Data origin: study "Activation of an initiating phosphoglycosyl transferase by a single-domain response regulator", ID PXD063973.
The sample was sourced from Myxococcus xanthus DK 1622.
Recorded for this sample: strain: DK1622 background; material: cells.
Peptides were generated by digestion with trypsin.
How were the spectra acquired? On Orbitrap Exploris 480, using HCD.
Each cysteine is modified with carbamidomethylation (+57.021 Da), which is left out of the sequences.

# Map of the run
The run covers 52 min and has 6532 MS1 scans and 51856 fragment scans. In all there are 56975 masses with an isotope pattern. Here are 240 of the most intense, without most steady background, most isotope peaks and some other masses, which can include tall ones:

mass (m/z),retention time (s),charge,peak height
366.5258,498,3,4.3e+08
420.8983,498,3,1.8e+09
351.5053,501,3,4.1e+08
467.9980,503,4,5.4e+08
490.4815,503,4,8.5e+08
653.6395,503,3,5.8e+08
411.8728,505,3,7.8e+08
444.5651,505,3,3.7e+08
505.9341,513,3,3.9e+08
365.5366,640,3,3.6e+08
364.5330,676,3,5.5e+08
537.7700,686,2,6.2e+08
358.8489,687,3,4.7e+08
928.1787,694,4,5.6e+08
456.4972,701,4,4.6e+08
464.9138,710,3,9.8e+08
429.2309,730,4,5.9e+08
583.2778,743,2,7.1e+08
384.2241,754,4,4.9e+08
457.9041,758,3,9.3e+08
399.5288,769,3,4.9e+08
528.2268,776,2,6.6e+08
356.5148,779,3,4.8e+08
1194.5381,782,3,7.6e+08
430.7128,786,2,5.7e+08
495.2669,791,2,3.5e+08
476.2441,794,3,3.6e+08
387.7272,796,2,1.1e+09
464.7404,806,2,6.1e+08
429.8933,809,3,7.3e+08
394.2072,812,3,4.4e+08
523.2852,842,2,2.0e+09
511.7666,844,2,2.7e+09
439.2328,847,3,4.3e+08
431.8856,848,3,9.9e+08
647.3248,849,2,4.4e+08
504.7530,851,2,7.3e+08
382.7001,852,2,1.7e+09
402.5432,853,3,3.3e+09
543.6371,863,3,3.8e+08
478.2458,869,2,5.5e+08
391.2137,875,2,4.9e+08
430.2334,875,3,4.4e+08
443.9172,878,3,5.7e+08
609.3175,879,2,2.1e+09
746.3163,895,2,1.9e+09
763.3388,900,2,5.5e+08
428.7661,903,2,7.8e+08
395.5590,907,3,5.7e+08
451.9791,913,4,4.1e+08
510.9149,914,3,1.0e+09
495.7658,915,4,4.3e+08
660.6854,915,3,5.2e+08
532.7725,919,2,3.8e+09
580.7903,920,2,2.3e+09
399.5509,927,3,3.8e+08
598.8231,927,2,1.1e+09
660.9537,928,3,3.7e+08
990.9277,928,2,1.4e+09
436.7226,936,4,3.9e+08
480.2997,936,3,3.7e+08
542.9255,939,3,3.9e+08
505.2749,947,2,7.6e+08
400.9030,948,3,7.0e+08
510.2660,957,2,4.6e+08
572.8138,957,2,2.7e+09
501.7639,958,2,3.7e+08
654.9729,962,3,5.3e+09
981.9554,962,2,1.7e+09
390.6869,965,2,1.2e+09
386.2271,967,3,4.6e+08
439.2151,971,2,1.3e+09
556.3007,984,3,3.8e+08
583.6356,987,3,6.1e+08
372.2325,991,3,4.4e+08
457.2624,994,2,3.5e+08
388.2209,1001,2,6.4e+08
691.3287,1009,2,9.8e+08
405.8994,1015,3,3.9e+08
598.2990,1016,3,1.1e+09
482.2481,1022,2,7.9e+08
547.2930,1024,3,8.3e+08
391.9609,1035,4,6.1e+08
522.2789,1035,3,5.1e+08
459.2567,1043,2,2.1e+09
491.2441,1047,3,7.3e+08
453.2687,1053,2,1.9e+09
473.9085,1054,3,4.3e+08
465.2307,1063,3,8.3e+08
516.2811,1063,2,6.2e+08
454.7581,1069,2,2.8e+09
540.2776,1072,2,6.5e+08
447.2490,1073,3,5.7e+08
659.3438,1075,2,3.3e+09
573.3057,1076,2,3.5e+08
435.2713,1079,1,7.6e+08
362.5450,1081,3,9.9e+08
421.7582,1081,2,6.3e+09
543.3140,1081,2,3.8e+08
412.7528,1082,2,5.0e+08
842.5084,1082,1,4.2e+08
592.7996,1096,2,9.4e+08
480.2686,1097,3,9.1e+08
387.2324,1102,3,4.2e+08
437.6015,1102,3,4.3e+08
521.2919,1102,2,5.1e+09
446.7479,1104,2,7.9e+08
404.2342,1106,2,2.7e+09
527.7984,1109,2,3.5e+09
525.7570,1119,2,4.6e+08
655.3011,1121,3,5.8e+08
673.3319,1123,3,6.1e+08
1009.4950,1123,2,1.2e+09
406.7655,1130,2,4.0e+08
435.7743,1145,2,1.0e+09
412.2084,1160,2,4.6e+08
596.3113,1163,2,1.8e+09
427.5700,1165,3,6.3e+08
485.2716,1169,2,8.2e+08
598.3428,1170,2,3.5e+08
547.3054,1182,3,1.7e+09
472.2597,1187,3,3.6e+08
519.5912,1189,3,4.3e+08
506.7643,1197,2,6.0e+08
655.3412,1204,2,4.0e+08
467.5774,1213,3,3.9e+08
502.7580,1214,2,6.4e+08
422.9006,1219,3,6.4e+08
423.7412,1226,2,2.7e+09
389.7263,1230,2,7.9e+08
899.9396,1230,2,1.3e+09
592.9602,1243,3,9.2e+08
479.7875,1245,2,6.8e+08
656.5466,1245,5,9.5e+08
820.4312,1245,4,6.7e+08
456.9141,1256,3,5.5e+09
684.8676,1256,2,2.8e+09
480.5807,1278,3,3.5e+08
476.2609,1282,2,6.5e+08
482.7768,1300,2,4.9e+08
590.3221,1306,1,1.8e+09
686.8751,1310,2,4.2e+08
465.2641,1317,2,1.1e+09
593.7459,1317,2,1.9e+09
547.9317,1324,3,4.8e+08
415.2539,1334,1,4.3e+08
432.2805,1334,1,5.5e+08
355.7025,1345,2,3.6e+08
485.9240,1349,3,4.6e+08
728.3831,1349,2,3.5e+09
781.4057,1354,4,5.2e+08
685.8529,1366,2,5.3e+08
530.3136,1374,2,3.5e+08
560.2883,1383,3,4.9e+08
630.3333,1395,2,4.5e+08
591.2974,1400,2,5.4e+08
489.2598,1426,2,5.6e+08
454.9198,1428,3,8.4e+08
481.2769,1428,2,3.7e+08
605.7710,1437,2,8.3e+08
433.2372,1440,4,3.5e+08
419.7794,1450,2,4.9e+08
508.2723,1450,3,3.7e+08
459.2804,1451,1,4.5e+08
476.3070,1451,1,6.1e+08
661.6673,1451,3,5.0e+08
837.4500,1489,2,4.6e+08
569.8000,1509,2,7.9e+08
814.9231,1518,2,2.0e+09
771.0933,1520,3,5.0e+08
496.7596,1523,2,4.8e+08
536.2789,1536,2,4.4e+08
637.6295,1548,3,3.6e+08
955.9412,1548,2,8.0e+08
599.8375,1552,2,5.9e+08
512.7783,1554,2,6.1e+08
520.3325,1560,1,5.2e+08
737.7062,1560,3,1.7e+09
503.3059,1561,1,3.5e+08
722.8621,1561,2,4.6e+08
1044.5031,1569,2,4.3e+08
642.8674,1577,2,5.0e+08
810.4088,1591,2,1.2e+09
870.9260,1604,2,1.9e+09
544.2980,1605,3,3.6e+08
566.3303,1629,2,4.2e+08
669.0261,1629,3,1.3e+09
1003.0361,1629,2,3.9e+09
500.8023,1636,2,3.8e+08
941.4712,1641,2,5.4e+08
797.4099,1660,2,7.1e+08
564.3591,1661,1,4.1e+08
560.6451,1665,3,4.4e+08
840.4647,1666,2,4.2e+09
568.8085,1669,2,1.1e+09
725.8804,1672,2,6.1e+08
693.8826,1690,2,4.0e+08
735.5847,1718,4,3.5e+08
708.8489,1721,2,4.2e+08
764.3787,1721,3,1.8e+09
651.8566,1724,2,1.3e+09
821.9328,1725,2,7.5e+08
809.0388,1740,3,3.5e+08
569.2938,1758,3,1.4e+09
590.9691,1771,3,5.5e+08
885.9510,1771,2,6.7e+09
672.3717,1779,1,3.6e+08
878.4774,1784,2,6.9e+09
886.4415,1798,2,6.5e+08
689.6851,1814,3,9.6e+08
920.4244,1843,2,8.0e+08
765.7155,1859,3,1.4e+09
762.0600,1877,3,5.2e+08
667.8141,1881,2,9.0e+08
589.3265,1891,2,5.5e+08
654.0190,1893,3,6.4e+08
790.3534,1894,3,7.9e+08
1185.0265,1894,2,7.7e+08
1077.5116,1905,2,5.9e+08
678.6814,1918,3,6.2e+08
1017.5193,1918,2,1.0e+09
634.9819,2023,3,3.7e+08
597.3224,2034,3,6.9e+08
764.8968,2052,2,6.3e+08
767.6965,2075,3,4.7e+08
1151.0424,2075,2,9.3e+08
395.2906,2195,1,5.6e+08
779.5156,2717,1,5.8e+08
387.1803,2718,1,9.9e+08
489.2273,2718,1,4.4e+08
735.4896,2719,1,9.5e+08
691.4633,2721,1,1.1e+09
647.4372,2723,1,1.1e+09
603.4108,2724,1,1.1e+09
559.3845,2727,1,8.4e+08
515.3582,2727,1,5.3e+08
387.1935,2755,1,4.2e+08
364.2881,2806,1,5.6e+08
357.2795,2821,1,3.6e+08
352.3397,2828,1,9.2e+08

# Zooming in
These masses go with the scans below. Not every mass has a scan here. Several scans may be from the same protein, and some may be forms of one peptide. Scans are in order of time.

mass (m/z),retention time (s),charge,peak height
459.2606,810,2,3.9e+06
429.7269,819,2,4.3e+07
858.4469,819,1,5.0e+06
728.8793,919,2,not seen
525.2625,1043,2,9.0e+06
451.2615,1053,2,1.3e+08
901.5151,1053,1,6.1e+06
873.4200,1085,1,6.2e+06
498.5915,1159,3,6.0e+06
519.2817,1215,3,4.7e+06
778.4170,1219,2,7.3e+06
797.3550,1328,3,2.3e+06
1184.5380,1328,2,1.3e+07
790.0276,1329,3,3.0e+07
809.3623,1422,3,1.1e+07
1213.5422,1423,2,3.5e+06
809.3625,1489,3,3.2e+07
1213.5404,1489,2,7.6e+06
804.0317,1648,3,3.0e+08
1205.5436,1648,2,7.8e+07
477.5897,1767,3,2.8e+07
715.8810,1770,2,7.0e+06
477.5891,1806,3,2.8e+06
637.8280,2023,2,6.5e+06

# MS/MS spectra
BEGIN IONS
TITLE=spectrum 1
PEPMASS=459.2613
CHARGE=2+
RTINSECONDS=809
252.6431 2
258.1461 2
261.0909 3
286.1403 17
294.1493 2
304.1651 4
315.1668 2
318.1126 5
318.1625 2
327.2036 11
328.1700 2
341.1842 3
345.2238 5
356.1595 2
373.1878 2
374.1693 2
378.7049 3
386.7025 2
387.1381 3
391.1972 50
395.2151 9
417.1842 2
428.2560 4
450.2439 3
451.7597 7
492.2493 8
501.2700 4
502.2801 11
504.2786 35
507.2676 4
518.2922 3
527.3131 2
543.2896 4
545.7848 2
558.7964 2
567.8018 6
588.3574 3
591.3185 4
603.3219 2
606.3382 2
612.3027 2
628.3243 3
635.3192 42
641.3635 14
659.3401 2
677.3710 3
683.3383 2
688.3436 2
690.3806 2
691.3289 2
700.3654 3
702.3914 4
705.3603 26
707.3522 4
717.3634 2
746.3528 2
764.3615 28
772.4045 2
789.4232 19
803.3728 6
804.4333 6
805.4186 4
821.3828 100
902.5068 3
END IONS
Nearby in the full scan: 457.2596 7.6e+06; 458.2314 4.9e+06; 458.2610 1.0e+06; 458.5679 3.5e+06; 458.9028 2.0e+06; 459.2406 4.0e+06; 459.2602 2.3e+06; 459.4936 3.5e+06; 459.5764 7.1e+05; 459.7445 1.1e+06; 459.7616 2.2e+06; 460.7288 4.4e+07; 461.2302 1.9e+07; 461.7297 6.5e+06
Candidate: LVNVTPM(+15.99)K - very high
Protein: Phage tail protein (MXAN_4495, Q1D3V9)
Annotated peaks:
294.1493	y2 +M(+15.99)K
391.1972	y3 +P
492.2493	y4 +T
591.3185	y5 +V
705.3603	y6 +N
804.4333	y7 +V
327.2036	b3 +LVN
641.3635	y6-CH4SO
315.1668	internal NVT

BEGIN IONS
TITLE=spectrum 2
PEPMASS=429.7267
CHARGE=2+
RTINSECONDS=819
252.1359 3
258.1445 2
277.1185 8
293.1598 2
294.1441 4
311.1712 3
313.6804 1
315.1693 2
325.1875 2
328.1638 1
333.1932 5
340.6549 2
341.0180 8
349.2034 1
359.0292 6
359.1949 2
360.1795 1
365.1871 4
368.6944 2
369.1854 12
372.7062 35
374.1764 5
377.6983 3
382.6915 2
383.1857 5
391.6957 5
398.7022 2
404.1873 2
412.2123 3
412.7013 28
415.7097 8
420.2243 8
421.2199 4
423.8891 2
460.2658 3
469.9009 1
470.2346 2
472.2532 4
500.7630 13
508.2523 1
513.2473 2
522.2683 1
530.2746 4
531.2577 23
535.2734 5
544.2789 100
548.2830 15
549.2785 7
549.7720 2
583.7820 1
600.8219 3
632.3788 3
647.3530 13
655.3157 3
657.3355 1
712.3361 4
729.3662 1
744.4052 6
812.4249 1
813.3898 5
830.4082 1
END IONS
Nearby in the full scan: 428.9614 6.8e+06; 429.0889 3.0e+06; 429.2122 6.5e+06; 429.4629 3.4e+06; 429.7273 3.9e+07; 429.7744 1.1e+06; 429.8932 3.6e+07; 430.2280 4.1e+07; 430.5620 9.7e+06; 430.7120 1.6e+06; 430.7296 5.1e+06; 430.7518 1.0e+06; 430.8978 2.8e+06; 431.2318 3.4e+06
Candidate: NPVQSWK - very high
Protein: Phage tail protein (MXAN_4495, Q1D3V9)
Annotated peaks:
333.1932	y2 +WK
420.2243	y3 +S
548.2830	y4 +Q
647.3530	y5 +V
744.4052	y6 +P
372.7062	y6++
311.1712	b3 +NPV
712.3361	b6 +QSW
530.2746	y4-H2O
531.2577	y4-NH3
293.1598	b3-H2O
294.1441	b3-NH3
508.2523	b5-H2O
315.1693	internal VQS
325.1875	internal PVQ

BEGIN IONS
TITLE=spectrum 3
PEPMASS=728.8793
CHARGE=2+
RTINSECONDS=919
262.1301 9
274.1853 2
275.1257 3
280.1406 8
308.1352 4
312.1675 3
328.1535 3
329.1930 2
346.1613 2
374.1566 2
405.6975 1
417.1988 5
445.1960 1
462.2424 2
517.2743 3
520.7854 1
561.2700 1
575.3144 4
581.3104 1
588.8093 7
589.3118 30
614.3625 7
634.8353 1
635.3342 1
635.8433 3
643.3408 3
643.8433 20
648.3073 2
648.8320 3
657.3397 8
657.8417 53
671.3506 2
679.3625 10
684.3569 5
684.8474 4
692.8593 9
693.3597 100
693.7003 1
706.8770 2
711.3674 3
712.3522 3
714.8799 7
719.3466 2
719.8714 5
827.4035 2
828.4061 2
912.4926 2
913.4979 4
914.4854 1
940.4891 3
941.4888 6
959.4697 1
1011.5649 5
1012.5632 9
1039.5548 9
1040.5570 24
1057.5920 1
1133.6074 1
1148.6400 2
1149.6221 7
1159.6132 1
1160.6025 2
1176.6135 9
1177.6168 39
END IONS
Candidate: no peptide assigned

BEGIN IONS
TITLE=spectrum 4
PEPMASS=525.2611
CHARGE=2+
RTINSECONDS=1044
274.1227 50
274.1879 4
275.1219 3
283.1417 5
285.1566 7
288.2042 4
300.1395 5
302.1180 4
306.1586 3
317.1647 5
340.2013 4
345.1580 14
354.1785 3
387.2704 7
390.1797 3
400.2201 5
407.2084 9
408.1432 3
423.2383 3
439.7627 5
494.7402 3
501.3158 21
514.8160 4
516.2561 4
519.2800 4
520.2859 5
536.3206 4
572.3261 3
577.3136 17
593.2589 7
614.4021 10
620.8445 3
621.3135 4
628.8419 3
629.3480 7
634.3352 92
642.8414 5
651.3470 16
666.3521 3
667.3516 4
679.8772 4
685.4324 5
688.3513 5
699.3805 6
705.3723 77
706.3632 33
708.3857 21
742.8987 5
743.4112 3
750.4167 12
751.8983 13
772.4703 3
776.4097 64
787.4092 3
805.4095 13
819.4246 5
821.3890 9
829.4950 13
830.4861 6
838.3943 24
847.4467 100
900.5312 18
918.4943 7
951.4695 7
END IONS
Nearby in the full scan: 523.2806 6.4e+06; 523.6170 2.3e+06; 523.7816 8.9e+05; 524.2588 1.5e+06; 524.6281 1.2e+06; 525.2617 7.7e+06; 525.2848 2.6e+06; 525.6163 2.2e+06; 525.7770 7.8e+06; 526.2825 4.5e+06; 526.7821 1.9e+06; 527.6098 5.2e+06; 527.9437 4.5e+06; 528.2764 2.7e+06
Candidate: AMAAAGGITMR - high
Protein: Small ribosomal subunit protein uS2 (rpsB, A0A7Y4IPI6)
Annotated peaks:
306.1586	y2 +MR
407.2084	y3 +T
577.3136	y5 +GI
634.3352	y6 +G
705.3723	y7 +A
776.4097	y8 +A
847.4467	y9 +A
274.1227	b3 +AMA
345.1580	b4 +A
390.1797	y3-NH3
688.3513	y7-NH3
317.1647	a4
516.2561	p-H2O++

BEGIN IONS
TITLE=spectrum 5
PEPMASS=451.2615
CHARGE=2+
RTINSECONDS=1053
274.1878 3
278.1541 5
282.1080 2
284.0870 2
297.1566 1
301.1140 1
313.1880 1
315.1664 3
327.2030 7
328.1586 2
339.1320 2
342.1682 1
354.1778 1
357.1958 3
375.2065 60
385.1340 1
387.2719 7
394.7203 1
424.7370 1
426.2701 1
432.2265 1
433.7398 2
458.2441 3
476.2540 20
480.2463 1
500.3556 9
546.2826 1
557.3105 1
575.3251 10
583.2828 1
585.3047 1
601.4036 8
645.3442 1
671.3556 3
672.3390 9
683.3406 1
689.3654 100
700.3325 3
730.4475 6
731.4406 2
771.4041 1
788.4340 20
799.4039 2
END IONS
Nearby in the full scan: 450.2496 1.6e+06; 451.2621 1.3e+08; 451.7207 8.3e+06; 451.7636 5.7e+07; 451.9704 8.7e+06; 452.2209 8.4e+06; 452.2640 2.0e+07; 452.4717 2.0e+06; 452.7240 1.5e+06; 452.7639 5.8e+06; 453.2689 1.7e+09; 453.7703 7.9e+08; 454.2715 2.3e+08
Against scan 1, the neutral mass is about 16.00 Da lighter. Recurring here: scan 1's b3. Moved by the same mass: scan 1's y2 to 278.1541, y3 to 375.2065, y4 to 476.2540, y5 to 575.3251, y6 to 689.3654.
Candidate: LVNVTPMK - very high
Protein: Phage tail protein (MXAN_4495, Q1D3V9)
Annotated peaks:
278.1541	y2 +MK
375.2065	y3 +P
476.2540	y4 +T
575.3251	y5 +V
689.3654	y6 +N
788.4340	y7 +V
394.7203	y7++
327.2030	b3 +LVN
426.2701	b4 +V
357.1958	y3-H2O
458.2441	y4-H2O
557.3105	y5-H2O
671.3556	y6-H2O
672.3390	y6-NH3
771.4041	y7-NH3
297.1566	internal NVT-H2O
313.1880	internal VNV
315.1664	internal NVT
Another precursor seems to contribute: GNETLLVR, 2+, precursor 451.26. Ions: y2 274.1878, b3 301.1140, y3 387.2719, y4 500.3556, y5 601.4036, y6 730.4475

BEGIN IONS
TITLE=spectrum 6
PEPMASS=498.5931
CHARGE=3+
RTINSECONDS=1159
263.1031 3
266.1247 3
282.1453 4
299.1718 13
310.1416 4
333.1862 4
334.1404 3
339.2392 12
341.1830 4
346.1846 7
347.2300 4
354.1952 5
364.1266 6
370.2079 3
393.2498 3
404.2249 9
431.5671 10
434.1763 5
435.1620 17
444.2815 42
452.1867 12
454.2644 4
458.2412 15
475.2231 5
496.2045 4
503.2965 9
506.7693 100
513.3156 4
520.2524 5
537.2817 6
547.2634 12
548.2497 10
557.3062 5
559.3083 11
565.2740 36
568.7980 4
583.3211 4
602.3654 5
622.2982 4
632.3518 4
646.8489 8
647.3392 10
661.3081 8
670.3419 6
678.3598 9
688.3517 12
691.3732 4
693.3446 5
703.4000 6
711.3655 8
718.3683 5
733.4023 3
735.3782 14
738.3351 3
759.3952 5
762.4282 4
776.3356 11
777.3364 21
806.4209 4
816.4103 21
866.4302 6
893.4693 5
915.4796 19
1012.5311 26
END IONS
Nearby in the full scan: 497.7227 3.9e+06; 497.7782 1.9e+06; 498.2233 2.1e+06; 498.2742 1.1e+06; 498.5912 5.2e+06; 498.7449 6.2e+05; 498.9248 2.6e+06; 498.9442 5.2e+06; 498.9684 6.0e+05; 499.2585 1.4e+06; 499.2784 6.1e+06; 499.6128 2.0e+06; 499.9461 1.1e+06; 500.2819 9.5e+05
Candidate: none found
Seems to contain ions of: AFDWEGNR, 2+, precursor 497.72. Ions: b3 334.1404, y3 346.1846, y4 475.2231, y5 661.3081, y6 776.3356

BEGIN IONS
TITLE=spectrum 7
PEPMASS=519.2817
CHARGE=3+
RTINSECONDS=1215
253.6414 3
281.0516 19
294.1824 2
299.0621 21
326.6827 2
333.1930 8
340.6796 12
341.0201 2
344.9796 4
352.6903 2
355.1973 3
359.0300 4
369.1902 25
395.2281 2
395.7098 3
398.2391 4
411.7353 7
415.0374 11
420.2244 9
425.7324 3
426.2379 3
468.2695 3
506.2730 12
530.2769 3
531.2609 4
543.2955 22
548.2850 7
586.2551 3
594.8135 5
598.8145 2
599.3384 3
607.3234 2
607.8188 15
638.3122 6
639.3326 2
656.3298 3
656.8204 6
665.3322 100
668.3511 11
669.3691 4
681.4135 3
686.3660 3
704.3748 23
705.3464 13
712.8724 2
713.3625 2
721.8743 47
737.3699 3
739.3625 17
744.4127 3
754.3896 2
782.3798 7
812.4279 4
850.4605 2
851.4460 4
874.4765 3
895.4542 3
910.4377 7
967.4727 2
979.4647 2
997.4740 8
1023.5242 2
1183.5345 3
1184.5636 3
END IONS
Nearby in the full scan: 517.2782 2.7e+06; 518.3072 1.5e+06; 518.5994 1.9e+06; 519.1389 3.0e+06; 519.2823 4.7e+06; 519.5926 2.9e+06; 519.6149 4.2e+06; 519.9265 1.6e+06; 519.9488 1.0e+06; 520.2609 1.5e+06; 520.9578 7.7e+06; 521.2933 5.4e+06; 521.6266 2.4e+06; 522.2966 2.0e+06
Relative to scan 2, this peptide measures about 697.38 Da heavier. Recurring here: that scan's y2, y3, y4 and y6.
Candidate: LLDEARNPVQSWK - high
Protein: Phage tail protein (MXAN_4495, Q1D3V9)
Annotated peaks:
333.1930	y2 +WK
420.2244	y3 +S
548.2850	y4 +Q
744.4127	y6 +PV
543.2955	y9++ +ARN
607.8188	y10++ +E
665.3322	y11++ +D
721.8743	y12++ +L
812.4279	b7
530.2769	y4-H2O
531.2609	y4-NH3
598.8145	y10-H2O++
656.3298	y11-H2O++
656.8204	y11-NH3++
712.8724	y12-H2O++
713.3625	y12-NH3++
Another precursor seems to contribute: GKEFQDITNETFK, 3+, precursor 519.59. Ions: y2 294.1824, y3 395.2281, y5 638.3122, y6 739.3625, y8 967.4727

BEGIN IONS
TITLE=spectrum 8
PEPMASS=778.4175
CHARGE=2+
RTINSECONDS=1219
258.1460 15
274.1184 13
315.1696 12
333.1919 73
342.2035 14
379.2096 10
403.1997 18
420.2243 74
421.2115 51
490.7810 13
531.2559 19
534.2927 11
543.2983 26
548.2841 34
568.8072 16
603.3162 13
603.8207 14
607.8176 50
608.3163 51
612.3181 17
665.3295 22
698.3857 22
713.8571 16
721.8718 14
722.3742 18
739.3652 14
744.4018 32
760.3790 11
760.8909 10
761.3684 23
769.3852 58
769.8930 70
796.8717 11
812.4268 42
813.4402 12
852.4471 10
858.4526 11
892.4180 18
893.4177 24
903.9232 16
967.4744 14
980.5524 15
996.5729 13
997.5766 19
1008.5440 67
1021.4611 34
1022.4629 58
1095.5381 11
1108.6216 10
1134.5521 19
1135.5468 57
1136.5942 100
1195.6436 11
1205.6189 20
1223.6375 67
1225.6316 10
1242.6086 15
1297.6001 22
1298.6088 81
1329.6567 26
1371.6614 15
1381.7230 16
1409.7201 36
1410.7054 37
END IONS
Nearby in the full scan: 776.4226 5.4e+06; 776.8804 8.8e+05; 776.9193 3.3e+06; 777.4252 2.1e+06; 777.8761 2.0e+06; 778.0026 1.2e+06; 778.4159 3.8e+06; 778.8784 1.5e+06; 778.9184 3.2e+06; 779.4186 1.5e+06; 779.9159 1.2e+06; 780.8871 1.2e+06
The same neutral mass as scan 7, at another charge and at about the same time. Recurring here: that scan's y2, y3, y4, y6, y9++, y10++, y11++ and y12++.
Candidate: LLDEARNPVQSWK - very high
Protein: Phage tail protein (MXAN_4495, Q1D3V9)
Annotated peaks:
333.1919	y2 +WK
420.2243	y3 +S
548.2841	y4 +Q
744.4018	y6 +PV
858.4526	y7 +N
543.2983	y9++ +AR
607.8176	y10++ +E
1329.6567	y11 +D
665.3295	y11++
721.8718	y12++ +L
342.2035	b3 +LLD
698.3857	b6 +EAR
812.4268	b7 +N
1008.5440	b9 +PV
1136.5942	b10 +Q
568.8072	b10++
1223.6375	b11 +S
612.3181	b11++
1409.7201	b12 +W
403.1997	y3-NH3
531.2559	y4-NH3
421.2115	y7-NH3++
534.2927	y9-H2O++
1205.6189	b11-H2O
603.3162	b11-H2O++
980.5524	a9
1195.6436	a11
1381.7230	a12
769.8930	p-NH3++
274.1184	internal SW
603.8207	b11-H2O++ iso1
608.3163	y10++ iso1
722.3742	y12++ iso1
Another precursor seems to contribute: GKEFQDITNETFK, 2+, precursor 778.88. Ions: y6 739.3652, y7 852.4471, y8 967.4744, y9 1095.5381, y10 1242.6086

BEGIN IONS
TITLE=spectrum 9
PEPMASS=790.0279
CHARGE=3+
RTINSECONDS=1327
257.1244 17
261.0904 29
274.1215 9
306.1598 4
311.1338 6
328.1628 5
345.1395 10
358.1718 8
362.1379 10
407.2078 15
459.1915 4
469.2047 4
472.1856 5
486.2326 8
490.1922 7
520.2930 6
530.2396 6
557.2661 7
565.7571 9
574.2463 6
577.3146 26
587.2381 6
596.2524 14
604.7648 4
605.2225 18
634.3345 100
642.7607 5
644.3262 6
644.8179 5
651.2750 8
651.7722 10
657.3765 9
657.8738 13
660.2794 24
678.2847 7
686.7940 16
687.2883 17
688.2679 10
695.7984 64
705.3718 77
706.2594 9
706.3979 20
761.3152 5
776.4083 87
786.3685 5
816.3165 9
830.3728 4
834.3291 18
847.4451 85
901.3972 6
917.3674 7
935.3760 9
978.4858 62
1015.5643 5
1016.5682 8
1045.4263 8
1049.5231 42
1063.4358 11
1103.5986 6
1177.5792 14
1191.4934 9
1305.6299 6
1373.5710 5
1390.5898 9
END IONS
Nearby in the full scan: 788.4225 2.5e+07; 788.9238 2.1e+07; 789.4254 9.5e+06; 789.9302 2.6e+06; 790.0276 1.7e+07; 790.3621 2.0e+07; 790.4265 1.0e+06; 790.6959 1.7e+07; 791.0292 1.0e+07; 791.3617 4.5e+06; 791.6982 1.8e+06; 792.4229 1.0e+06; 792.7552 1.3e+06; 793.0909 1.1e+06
Relative to scan 4, the neutral mass is about 1318.55 Da heavier. The peaks in common include scan 4's y2, y3, y5, y6, y7, y8 and y9.
Candidate: METQDTQTQQQAMAAAGGITMR - very high
Protein: Small ribosomal subunit protein uS2 (rpsB, A0A7Y4IPI6)
Annotated peaks:
306.1598	y2 +MR
407.2078	y3 +T
520.2930	y4 +I
577.3146	y5 +G
634.3345	y6 +G
705.3718	y7 +A
776.4083	y8 +A
847.4451	y9 +A
978.4858	y10 +M
1049.5231	y11 +A
1177.5792	y12 +Q
1305.6299	y13 +Q
261.0904	b2 +ME
362.1379	b3 +T
490.1922	b4 +Q
605.2225	b5 +D
834.3291	b7 +TQ
935.3760	b8 +T
1063.4358	b9 +Q
1191.4934	b10 +Q
1390.5898	b12 +QA
472.1856	b4-H2O
816.3165	b7-H2O
917.3674	b8-H2O
1045.4263	b9-H2O
1373.5710	b12-NH3
257.1244	internal QQ
274.1215	internal AMA
328.1628	internal QQA
345.1395	internal TQD
358.1718	internal QTQ
486.2326	internal QTQQ

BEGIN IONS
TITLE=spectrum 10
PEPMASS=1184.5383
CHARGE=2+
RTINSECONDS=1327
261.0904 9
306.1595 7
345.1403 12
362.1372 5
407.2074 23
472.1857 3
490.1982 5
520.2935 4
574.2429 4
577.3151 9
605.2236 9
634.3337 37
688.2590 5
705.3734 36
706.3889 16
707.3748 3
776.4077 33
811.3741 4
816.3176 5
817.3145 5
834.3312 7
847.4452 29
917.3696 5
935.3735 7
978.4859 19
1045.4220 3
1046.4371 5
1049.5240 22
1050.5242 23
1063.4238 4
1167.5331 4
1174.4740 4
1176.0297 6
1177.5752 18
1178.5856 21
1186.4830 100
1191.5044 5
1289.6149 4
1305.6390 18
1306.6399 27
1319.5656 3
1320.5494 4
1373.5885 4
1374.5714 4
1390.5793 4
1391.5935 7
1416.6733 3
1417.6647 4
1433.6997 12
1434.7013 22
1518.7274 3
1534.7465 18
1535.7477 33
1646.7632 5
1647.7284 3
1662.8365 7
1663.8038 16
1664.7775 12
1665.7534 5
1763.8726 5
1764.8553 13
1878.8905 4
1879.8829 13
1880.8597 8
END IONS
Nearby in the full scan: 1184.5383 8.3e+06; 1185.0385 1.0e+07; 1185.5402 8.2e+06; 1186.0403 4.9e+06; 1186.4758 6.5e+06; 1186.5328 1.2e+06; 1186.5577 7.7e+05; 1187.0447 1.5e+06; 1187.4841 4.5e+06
The same neutral mass as scan 9, at another charge and at about the same time. Shared peaks include that scan's y6, y7, y8, y9, y10, y11, y12 and y13.
Candidate: METQDTQTQQQAMAAAGGITMR - very high
Protein: Small ribosomal subunit protein uS2 (rpsB, A0A7Y4IPI6)
Annotated peaks:
306.1595	y2 +MR
407.2074	y3 +T
520.2935	y4 +I
577.3151	y5 +G
634.3337	y6 +G
705.3734	y7 +A
776.4077	y8 +A
847.4452	y9 +A
978.4859	y10 +M
1049.5240	y11 +A
1177.5752	y12 +Q
1305.6390	y13 +Q
1433.6997	y14 +Q
1534.7465	y15 +T
1763.8726	y17 +TQ
1878.8905	y18 +D
261.0904	b2 +ME
362.1372	b3 +T
490.1982	b4 +Q
605.2236	b5 +D
834.3312	b7 +TQ
935.3735	b8 +T
1063.4238	b9 +Q
1191.5044	b10 +Q
1319.5656	b11 +Q
1390.5793	b12 +A
1416.6733	y14-NH3
472.1857	b4-H2O
688.2590	b6-H2O
816.3176	b7-H2O
817.3145	b7-NH3
917.3696	b8-H2O
1045.4220	b9-H2O
1174.4740	b10-NH3
1176.0297	p-NH3++
345.1403	internal TQD
1050.5242	y11 iso1
1178.5856	y12 iso1
1306.6399	y13 iso1
1391.5935	b12 iso1
1417.6647	y14-NH3 iso1

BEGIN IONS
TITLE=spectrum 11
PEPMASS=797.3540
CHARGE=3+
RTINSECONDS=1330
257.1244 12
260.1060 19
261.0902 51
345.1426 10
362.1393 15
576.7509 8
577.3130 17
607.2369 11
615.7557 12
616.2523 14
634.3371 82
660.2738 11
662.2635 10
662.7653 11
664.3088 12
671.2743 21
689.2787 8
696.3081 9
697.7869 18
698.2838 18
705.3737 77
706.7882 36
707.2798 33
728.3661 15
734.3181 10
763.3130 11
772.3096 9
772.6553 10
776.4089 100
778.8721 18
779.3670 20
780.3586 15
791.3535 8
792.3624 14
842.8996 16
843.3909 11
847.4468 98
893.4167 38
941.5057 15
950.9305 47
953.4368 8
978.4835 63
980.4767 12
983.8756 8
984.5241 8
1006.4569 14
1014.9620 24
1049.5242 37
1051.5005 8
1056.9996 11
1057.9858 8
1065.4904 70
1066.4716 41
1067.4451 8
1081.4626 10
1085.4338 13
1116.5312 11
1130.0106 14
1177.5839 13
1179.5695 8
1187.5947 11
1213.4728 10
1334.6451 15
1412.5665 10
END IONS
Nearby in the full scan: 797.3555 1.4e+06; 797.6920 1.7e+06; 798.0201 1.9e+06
Candidate: none found

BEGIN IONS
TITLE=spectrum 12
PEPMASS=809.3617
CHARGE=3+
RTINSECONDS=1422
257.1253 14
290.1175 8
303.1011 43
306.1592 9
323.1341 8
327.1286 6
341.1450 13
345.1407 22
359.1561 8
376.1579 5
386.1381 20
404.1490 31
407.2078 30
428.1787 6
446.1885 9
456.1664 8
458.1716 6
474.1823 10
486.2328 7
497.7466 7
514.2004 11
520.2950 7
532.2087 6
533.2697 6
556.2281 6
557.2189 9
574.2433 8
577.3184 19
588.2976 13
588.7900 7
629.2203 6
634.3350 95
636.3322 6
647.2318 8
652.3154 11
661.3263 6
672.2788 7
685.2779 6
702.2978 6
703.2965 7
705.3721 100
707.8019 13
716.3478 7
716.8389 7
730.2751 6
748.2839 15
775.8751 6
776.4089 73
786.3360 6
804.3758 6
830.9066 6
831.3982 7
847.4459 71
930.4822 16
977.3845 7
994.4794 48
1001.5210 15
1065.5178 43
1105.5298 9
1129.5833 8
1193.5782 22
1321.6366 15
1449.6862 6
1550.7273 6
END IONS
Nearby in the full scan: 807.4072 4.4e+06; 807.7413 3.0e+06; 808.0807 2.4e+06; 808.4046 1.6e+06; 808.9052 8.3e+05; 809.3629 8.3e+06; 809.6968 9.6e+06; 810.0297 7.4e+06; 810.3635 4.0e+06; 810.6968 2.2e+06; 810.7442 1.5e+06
Relative to scan 10, the neutral mass is about 58.00 Da heavier. Recurring here: that scan's y2, y3, y4, y5, y6, y7, y8 and y9.
Candidate: (+42.01)-METQDTQTQQQAM(+15.99)AAAGGITMR - very high
Protein: Small ribosomal subunit protein uS2 (rpsB, A0A7Y4IPI6)
Annotated peaks:
306.1592	y2 +MR
407.2078	y3 +T
520.2950	y4 +I
577.3184	y5 +G
634.3350	y6 +G
705.3721	y7 +A
776.4089	y8 +A
847.4459	y9 +A
994.4794	y10 +M(+15.99)
497.7466	y10++
1065.5178	y11 +A
533.2697	y11++
1193.5782	y12 +Q
1321.6366	y13 +Q
661.3263	y13++
1449.6862	y14 +Q
1550.7273	y15 +T
775.8751	y15++
303.1011	b2 +(+42.01)-ME
404.1490	b3 +T
532.2087	b4 +Q
647.2318	b5 +D
748.2839	b6 +T
977.3845	b8 +QT
930.4822	y10-CH4SO
1001.5210	y11-CH4SO
1129.5833	y12-CH4SO
652.3154	y13-H2O++
716.3478	y14-H2O++
716.8389	y14-NH3++
830.9066	y16-H2O++
831.3982	y16-NH3++
386.1381	b3-H2O
514.2004	b4-H2O
629.2203	b5-H2O
730.2751	b6-H2O
376.1579	a3
257.1253	internal QQ
290.1175	internal AM(+15.99)A
327.1286	internal TQD-H2O
341.1450	internal ETQ-H2O
345.1407	internal TQD
359.1561	internal ETQ
446.1885	internal TQDT
474.1823	internal ETQD
486.2328	internal QTQQ

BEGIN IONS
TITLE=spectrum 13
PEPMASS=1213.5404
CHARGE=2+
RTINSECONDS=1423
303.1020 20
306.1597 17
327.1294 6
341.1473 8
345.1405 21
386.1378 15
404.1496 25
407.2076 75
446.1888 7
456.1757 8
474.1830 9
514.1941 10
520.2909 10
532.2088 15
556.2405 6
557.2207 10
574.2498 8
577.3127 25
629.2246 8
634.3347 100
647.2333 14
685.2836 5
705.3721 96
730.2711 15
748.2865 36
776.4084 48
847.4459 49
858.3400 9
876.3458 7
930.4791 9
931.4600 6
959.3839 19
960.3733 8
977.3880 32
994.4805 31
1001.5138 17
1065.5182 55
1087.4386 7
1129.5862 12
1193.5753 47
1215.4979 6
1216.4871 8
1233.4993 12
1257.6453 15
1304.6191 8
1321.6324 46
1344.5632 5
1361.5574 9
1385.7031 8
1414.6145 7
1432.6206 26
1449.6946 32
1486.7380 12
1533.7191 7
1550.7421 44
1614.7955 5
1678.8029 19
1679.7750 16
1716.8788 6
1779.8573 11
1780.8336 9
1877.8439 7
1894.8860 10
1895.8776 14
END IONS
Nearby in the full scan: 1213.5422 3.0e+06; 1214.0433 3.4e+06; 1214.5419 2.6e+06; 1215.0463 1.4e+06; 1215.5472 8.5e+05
Same neutral mass as scan 12, in a different charge state and at about the same time. Shared peaks include that scan's y8, y9, y10, y11, y12, y13, y14 and y15.
Candidate: (+42.01)-METQDTQTQQQAM(+15.99)AAAGGITMR - very high
Protein: Small ribosomal subunit protein uS2 (rpsB, A0A7Y4IPI6)
Annotated peaks:
306.1597	y2 +MR
407.2076	y3 +T
520.2909	y4 +I
577.3127	y5 +G
634.3347	y6 +G
705.3721	y7 +A
776.4084	y8 +A
847.4459	y9 +A
994.4805	y10 +M(+15.99)
1065.5182	y11 +A
1193.5753	y12 +Q
1321.6324	y13 +Q
1449.6946	y14 +Q
1550.7421	y15 +T
1678.8029	y16 +Q
1779.8573	y17 +T
1894.8860	y18 +D
303.1020	b2 +(+42.01)-ME
404.1496	b3 +T
532.2088	b4 +Q
647.2333	b5 +D
748.2865	b6 +T
876.3458	b7 +Q
977.3880	b8 +T
1233.4993	b10 +QQ
1361.5574	b11 +Q
930.4791	y10-CH4SO
1001.5138	y11-CH4SO
1129.5862	y12-CH4SO
1257.6453	y13-CH4SO
1304.6191	y13-NH3
1385.7031	y14-CH4SO
1486.7380	y15-CH4SO
1533.7191	y15-NH3
1614.7955	y16-CH4SO
1877.8439	y18-NH3
386.1378	b3-H2O
514.1941	b4-H2O
629.2246	b5-H2O
730.2711	b6-H2O
959.3839	b8-H2O
1087.4386	b9-H2O
1215.4979	b10-H2O
1216.4871	b10-NH3
327.1294	internal TQD-H2O
345.1405	internal TQD
446.1888	internal TQDT
474.1830	internal ETQD
1895.8776	y18 iso1

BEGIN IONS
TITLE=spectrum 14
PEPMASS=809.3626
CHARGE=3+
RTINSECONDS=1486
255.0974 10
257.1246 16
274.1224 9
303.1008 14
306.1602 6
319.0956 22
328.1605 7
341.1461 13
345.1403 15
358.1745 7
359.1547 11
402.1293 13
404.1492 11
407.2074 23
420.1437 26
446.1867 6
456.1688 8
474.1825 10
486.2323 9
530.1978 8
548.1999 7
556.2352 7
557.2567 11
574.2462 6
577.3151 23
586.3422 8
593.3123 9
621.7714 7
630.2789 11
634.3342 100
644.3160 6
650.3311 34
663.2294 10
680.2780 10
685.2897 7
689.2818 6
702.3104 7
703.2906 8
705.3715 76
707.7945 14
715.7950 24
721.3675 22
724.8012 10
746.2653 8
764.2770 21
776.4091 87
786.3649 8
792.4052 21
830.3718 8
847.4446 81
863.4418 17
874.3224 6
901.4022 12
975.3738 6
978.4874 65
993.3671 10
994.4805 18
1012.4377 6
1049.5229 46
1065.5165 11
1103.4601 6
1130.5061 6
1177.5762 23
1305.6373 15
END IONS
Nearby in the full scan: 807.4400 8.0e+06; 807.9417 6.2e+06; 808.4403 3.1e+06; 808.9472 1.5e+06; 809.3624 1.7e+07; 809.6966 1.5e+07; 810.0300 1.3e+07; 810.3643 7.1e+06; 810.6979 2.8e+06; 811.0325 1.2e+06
Same neutral mass as scan 13, at another charge. A modification may sit on another residue here, which would move the fragments between the two sites. Shared peaks include that scan's y2, y3, y5, y6, y7, y8 and y9.
Candidate: (+42.01)-M(+15.99)ETQDTQTQQQAMAAAGGITMR - very high
Protein: Small ribosomal subunit protein uS2 (rpsB, A0A7Y4IPI6)
Annotated peaks:
306.1602	y2 +MR
407.2074	y3 +T
577.3151	y5 +GI
634.3342	y6 +G
705.3715	y7 +A
776.4091	y8 +A
847.4446	y9 +A
978.4874	y10 +M
1049.5229	y11 +A
1177.5762	y12 +Q
1305.6373	y13 +Q
319.0956	b2 +(+42.01)-M(+15.99)E
420.1437	b3 +T
548.1999	b4 +Q
663.2294	b5 +D
764.2770	b6 +T
644.3160	y13-H2O++
255.0974	b2-CH4SO
402.1293	b3-H2O
746.2653	b6-H2O
874.3224	b7-H2O
975.3738	b8-H2O
257.1246	internal QQ
274.1224	internal AMA
328.1605	internal QQA
341.1461	internal ETQ-H2O
345.1403	internal TQD
358.1745	internal QTQ
359.1547	internal ETQ
446.1867	internal TQDT
474.1825	internal ETQD
486.2323	internal QTQQ

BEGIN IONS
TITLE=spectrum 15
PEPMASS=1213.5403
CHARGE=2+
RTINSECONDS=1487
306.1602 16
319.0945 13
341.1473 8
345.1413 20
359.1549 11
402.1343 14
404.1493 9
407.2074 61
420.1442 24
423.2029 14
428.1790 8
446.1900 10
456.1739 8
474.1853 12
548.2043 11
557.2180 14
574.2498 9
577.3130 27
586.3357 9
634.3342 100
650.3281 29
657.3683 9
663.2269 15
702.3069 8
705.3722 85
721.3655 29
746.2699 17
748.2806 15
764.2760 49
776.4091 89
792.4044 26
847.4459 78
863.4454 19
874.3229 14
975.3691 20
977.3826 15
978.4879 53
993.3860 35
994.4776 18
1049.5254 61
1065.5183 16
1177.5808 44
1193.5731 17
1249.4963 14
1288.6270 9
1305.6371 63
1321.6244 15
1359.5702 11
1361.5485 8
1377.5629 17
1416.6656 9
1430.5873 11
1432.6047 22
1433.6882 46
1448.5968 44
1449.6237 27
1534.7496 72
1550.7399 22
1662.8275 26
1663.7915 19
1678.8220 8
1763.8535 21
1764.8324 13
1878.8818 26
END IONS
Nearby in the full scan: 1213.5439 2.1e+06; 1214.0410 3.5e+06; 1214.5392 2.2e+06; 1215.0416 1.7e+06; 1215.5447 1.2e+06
The same neutral mass as scan 14, at another charge and at about the same time. The peaks in common include scan 14's y6, y7, y8, y9, y10, y11, y12 and y13.
Candidate: (+42.01)-M(+15.99)ETQDTQTQQQAMAAAGGITMR - very high
Protein: Small ribosomal subunit protein uS2 (rpsB, A0A7Y4IPI6)
Annotated peaks:
306.1602	y2 +MR
407.2074	y3 +T
577.3130	y5 +GI
634.3342	y6 +G
705.3722	y7 +A
776.4091	y8 +A
847.4459	y9 +A
978.4879	y10 +M
1049.5254	y11 +A
1177.5808	y12 +Q
1305.6371	y13 +Q
1433.6882	y14 +Q
1534.7496	y15 +T
1763.8535	y17 +TQ
1878.8818	y18 +D
319.0945	b2 +(+42.01)-M(+15.99)E
420.1442	b3 +T
548.2043	b4 +Q
663.2269	b5 +D
764.2760	b6 +T
993.3860	b8 +QT
1249.4963	b10 +QQ
1377.5629	b11 +Q
1448.5968	b12 +A
1416.6656	y14-NH3
402.1343	b3-H2O
746.2699	b6-H2O
874.3229	b7-H2O
975.3691	b8-H2O
1430.5873	b12-H2O
341.1473	internal ETQ-H2O
345.1413	internal TQD
359.1549	internal ETQ
446.1900	internal TQDT
474.1853	internal ETQD

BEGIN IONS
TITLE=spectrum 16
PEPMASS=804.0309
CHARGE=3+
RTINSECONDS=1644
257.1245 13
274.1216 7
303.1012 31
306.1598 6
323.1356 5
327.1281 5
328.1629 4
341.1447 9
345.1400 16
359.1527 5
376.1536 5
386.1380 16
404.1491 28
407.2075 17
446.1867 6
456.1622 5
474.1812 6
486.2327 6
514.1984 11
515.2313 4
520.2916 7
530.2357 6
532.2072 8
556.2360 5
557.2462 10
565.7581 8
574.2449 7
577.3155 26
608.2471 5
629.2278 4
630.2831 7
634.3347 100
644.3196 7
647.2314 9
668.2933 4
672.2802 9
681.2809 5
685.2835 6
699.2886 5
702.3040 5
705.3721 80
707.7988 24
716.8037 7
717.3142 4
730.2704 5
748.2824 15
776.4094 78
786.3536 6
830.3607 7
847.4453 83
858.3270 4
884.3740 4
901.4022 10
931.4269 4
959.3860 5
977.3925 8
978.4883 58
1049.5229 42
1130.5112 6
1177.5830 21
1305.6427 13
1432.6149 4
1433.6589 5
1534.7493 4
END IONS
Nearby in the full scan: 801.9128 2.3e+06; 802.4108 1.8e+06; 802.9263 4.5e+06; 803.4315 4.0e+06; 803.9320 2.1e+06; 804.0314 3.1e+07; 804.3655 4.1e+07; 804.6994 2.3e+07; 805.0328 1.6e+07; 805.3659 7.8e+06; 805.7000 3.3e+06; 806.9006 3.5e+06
Compared with scan 12, this peptide measures about 15.99 Da lighter. The peaks in common include scan 12's y2, y3, y4, y5, y6, y7, y8 and y9. Moved by the same mass: scan 12's y10 to 978.4883, y11 to 1049.5229, y12 to 1177.5830, y13 to 1305.6427, y15 to 1534.7493.
Candidate: (+42.01)-METQDTQTQQQAMAAAGGITMR - very high
Protein: Small ribosomal subunit protein uS2 (rpsB, A0A7Y4IPI6)
Annotated peaks:
306.1598	y2 +MR
407.2075	y3 +T
520.2916	y4 +I
577.3155	y5 +G
634.3347	y6 +G
705.3721	y7 +A
776.4094	y8 +A
847.4453	y9 +A
978.4883	y10 +M
1049.5229	y11 +A
1177.5830	y12 +Q
1305.6427	y13 +Q
1534.7493	y15 +TQ
303.1012	b2 +(+42.01)-ME
404.1491	b3 +T
532.2072	b4 +Q
647.2314	b5 +D
748.2824	b6 +T
977.3925	b8 +QT
1432.6149	b12
644.3196	y13-H2O++
931.4269	y18-NH3++
386.1380	b3-H2O
514.1984	b4-H2O
629.2278	b5-H2O
730.2704	b6-H2O
858.3270	b7-H2O
959.3860	b8-H2O
376.1536	a3
257.1245	internal QQ
274.1216	internal AMA
327.1281	internal TQD-H2O
328.1629	internal QQA
345.1400	internal TQD
446.1867	internal TQDT
474.1812	internal ETQD
486.2327	internal QTQQ

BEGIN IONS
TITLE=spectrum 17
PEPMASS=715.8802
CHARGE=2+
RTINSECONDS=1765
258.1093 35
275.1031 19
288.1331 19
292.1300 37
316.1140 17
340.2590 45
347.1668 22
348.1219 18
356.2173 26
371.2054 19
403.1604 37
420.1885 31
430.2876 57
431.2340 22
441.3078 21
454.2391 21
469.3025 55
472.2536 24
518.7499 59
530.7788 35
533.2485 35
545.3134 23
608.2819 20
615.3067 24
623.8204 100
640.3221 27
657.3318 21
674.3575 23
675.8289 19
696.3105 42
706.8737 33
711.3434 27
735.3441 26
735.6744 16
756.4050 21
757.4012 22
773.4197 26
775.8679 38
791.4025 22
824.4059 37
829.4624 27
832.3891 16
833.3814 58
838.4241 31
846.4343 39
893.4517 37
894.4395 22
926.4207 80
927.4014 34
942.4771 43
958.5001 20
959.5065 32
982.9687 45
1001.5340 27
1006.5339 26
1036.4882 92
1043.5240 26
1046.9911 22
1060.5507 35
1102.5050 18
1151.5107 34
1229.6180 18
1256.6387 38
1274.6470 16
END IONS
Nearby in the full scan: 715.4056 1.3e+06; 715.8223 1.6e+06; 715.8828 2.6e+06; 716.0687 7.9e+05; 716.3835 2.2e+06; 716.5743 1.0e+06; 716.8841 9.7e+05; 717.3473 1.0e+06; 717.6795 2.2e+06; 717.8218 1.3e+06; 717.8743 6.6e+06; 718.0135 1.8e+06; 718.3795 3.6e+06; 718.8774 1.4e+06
Candidate: AIWTWVEDVRR - very high
Protein: Phage tail protein (MXAN_4495, Q1D3V9)
Annotated peaks:
430.2876	y3 +VRR
545.3134	y4 +D
674.3575	y5 +E
773.4197	y6 +V
959.5065	y7 +W
1060.5507	y8 +T
530.7788	y8++
623.8204	y9++ +W
371.2054	b3 +AIW
472.2536	b4 +T
757.4012	b6 +WV
1256.6387	b10
657.3318	y5-NH3
756.4050	y6-NH3
942.4771	y7-NH3
1043.5240	y8-NH3
615.3067	y9-NH3++
454.2391	b4-H2O
640.3221	b5-H2O
706.8737	p-H2O++
Another precursor seems to contribute: SMEQYQQLWDEAAKDPDKYWGDR, 4+, precursor 715.57. Ions: y3 347.1668, b3 348.1219, y4 533.2485, y5 696.3105, y6 824.4059, y8 1036.4882, y9 1151.5107

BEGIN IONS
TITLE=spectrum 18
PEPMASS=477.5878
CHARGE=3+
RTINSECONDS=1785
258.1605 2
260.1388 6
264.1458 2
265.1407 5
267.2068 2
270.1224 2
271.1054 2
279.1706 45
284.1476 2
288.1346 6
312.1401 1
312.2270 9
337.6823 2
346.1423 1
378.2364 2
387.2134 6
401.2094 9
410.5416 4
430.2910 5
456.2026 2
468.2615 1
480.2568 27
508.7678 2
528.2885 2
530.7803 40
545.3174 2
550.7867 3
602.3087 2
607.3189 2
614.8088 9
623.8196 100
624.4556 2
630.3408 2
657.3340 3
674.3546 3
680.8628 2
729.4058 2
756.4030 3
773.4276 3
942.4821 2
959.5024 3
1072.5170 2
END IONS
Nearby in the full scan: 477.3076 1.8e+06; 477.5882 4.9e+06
Same neutral mass as scan 17, in a different charge state and at about the same time. Shared peaks include scan 17's y3, y4, y5, y6, y7, y8++ and y9++.
Candidate: AIWTWVEDVRR - very high
Protein: Phage tail protein (MXAN_4495, Q1D3V9)
Annotated peaks:
430.2910	y3 +VRR
545.3174	y4 +D
674.3546	y5 +E
337.6823	y5++
773.4276	y6 +V
387.2134	y6++
959.5024	y7 +W
480.2568	y7++
530.7803	y8++ +T
623.8196	y9++ +W
528.2885	y4-NH3
657.3340	y5-NH3
756.4030	y6-NH3
942.4821	y7-NH3
614.8088	y9-H2O++
260.1388	internal WT-CO
270.1224	internal WT-H2O
288.1346	internal WT

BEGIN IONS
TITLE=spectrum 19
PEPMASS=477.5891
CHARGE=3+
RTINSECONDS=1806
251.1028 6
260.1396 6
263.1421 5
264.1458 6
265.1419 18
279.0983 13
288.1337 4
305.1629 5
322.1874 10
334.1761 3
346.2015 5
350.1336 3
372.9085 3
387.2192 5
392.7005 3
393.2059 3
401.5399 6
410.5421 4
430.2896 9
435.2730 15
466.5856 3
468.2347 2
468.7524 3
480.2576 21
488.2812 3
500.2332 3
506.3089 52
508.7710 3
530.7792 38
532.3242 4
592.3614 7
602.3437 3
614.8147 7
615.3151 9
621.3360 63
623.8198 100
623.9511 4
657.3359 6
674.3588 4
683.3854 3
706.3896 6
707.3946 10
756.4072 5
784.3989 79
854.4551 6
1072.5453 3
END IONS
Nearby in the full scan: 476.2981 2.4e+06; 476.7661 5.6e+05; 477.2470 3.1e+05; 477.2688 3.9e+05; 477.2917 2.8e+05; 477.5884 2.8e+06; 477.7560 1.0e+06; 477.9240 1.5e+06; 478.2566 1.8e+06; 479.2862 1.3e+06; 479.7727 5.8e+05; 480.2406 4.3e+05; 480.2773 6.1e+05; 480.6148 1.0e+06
The same neutral mass as scan 17, at another charge. The peaks in common include scan 17's y3, y5, y8++ and y9++.
Candidate: AIWTWVEDVRR - very high
Protein: Phage tail protein (MXAN_4495, Q1D3V9)
Annotated peaks:
430.2896	y3 +VRR
674.3588	y5 +ED
387.2192	y6++ +V
480.2576	y7++ +W
530.7792	y8++ +T
623.8198	y9++ +W
657.3359	y5-NH3
756.4072	y6-NH3
614.8147	y9-H2O++
615.3151	y9-H2O++ iso1

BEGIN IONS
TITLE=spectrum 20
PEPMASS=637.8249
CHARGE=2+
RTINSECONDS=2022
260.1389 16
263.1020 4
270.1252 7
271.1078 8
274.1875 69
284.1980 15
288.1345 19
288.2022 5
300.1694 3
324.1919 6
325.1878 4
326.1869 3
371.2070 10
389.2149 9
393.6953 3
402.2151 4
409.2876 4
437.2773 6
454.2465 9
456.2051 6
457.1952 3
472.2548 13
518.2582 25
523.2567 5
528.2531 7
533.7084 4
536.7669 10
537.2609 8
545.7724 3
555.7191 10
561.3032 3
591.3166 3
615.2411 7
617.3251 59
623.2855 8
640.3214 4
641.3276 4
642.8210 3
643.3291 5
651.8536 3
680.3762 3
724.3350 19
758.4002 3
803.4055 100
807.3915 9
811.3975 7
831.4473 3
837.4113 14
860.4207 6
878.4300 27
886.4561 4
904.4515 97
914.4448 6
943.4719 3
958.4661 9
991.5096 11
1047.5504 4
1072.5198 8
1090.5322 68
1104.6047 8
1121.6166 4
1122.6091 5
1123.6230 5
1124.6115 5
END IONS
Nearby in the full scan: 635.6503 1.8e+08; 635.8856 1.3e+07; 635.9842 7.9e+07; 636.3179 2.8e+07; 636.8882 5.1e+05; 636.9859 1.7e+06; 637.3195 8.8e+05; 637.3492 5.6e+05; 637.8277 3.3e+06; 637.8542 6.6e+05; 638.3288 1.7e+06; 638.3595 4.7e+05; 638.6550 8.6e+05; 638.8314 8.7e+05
Compared with scan 18, this peptide measures about 156.11 Da lighter. Shifted by that mass: that scan's y3 to 274.1875 (y2 here), y4 to 389.2149 (y3 here), y5 to 518.2582 (y4 here), y6 to 617.3251 (y5 here), y7 to 803.4055 (y6 here).
Candidate: AIWTWVEDVR - high
Protein: Phage tail protein (MXAN_4495, Q1D3V9)
Annotated peaks:
274.1875	y2 +VR
389.2149	y3 +D
518.2582	y4 +E
617.3251	y5 +V
803.4055	y6 +W
904.4515	y7 +T
1090.5322	y8 +W
545.7724	y8++
371.2070	b3 +AIW
472.2548	b4 +T
393.6953	y6-NH3++
1072.5198	y8-H2O
536.7669	y8-H2O++
537.2609	y8-NH3++
454.2465	b4-H2O
640.3214	b5-H2O
260.1389	internal WT-CO
270.1252	internal WT-H2O
288.1345	internal WT
300.1694	internal IW

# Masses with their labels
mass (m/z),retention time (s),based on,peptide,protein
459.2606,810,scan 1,LVNVTPM(+15.99)K,Phage tail protein (Q1D3V9)
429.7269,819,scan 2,NPVQSWK,Phage tail protein (Q1D3V9)
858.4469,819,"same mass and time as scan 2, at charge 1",NPVQSWK,Phage tail protein (Q1D3V9)
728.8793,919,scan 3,unassigned,-
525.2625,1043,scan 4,AMAAAGGITMR,rpsB
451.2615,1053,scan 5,LVNVTPMK,Phage tail protein (Q1D3V9)
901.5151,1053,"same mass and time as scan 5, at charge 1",LVNVTPMK,Phage tail protein (Q1D3V9)
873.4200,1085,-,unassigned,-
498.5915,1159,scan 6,unassigned,-
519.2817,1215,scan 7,LLDEARNPVQSWK,Phage tail protein (Q1D3V9)
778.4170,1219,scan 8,LLDEARNPVQSWK,Phage tail protein (Q1D3V9)
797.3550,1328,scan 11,unassigned,-
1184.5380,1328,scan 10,METQDTQTQQQAMAAAGGITMR,rpsB
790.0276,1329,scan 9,METQDTQTQQQAMAAAGGITMR,rpsB
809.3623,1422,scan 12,(+42.01)-METQDTQTQQQAM(+15.99)AAAGGITMR,rpsB
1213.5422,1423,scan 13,(+42.01)-METQDTQTQQQAM(+15.99)AAAGGITMR,rpsB
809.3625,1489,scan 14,(+42.01)-M(+15.99)ETQDTQTQQQAMAAAGGITMR,rpsB
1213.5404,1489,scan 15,(+42.01)-M(+15.99)ETQDTQTQQQAMAAAGGITMR,rpsB
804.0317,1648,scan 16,(+42.01)-METQDTQTQQQAMAAAGGITMR,rpsB
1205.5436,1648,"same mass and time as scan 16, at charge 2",(+42.01)-METQDTQTQQQAMAAAGGITMR,rpsB
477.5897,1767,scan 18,AIWTWVEDVRR,Phage tail protein (Q1D3V9)
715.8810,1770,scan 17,AIWTWVEDVRR,Phage tail protein (Q1D3V9)
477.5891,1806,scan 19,AIWTWVEDVRR,Phage tail protein (Q1D3V9)
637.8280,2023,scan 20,AIWTWVEDVR,Phage tail protein (Q1D3V9)

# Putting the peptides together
- Scans 1, 2, 5, 7, 8, 17, 18, 19 and 20: 5 peptides of Phage tail protein (MXAN_4495, Q1D3V9). These scans cover residues 73-83 and 97-117 of its 151 residues.
- Scans 4, 9, 10, 12, 13, 14, 15 and 16: 2 peptides of Small ribosomal subunit protein uS2 (rpsB, A0A7Y4IPI6). These scans cover residues 1-22 of its 324 residues.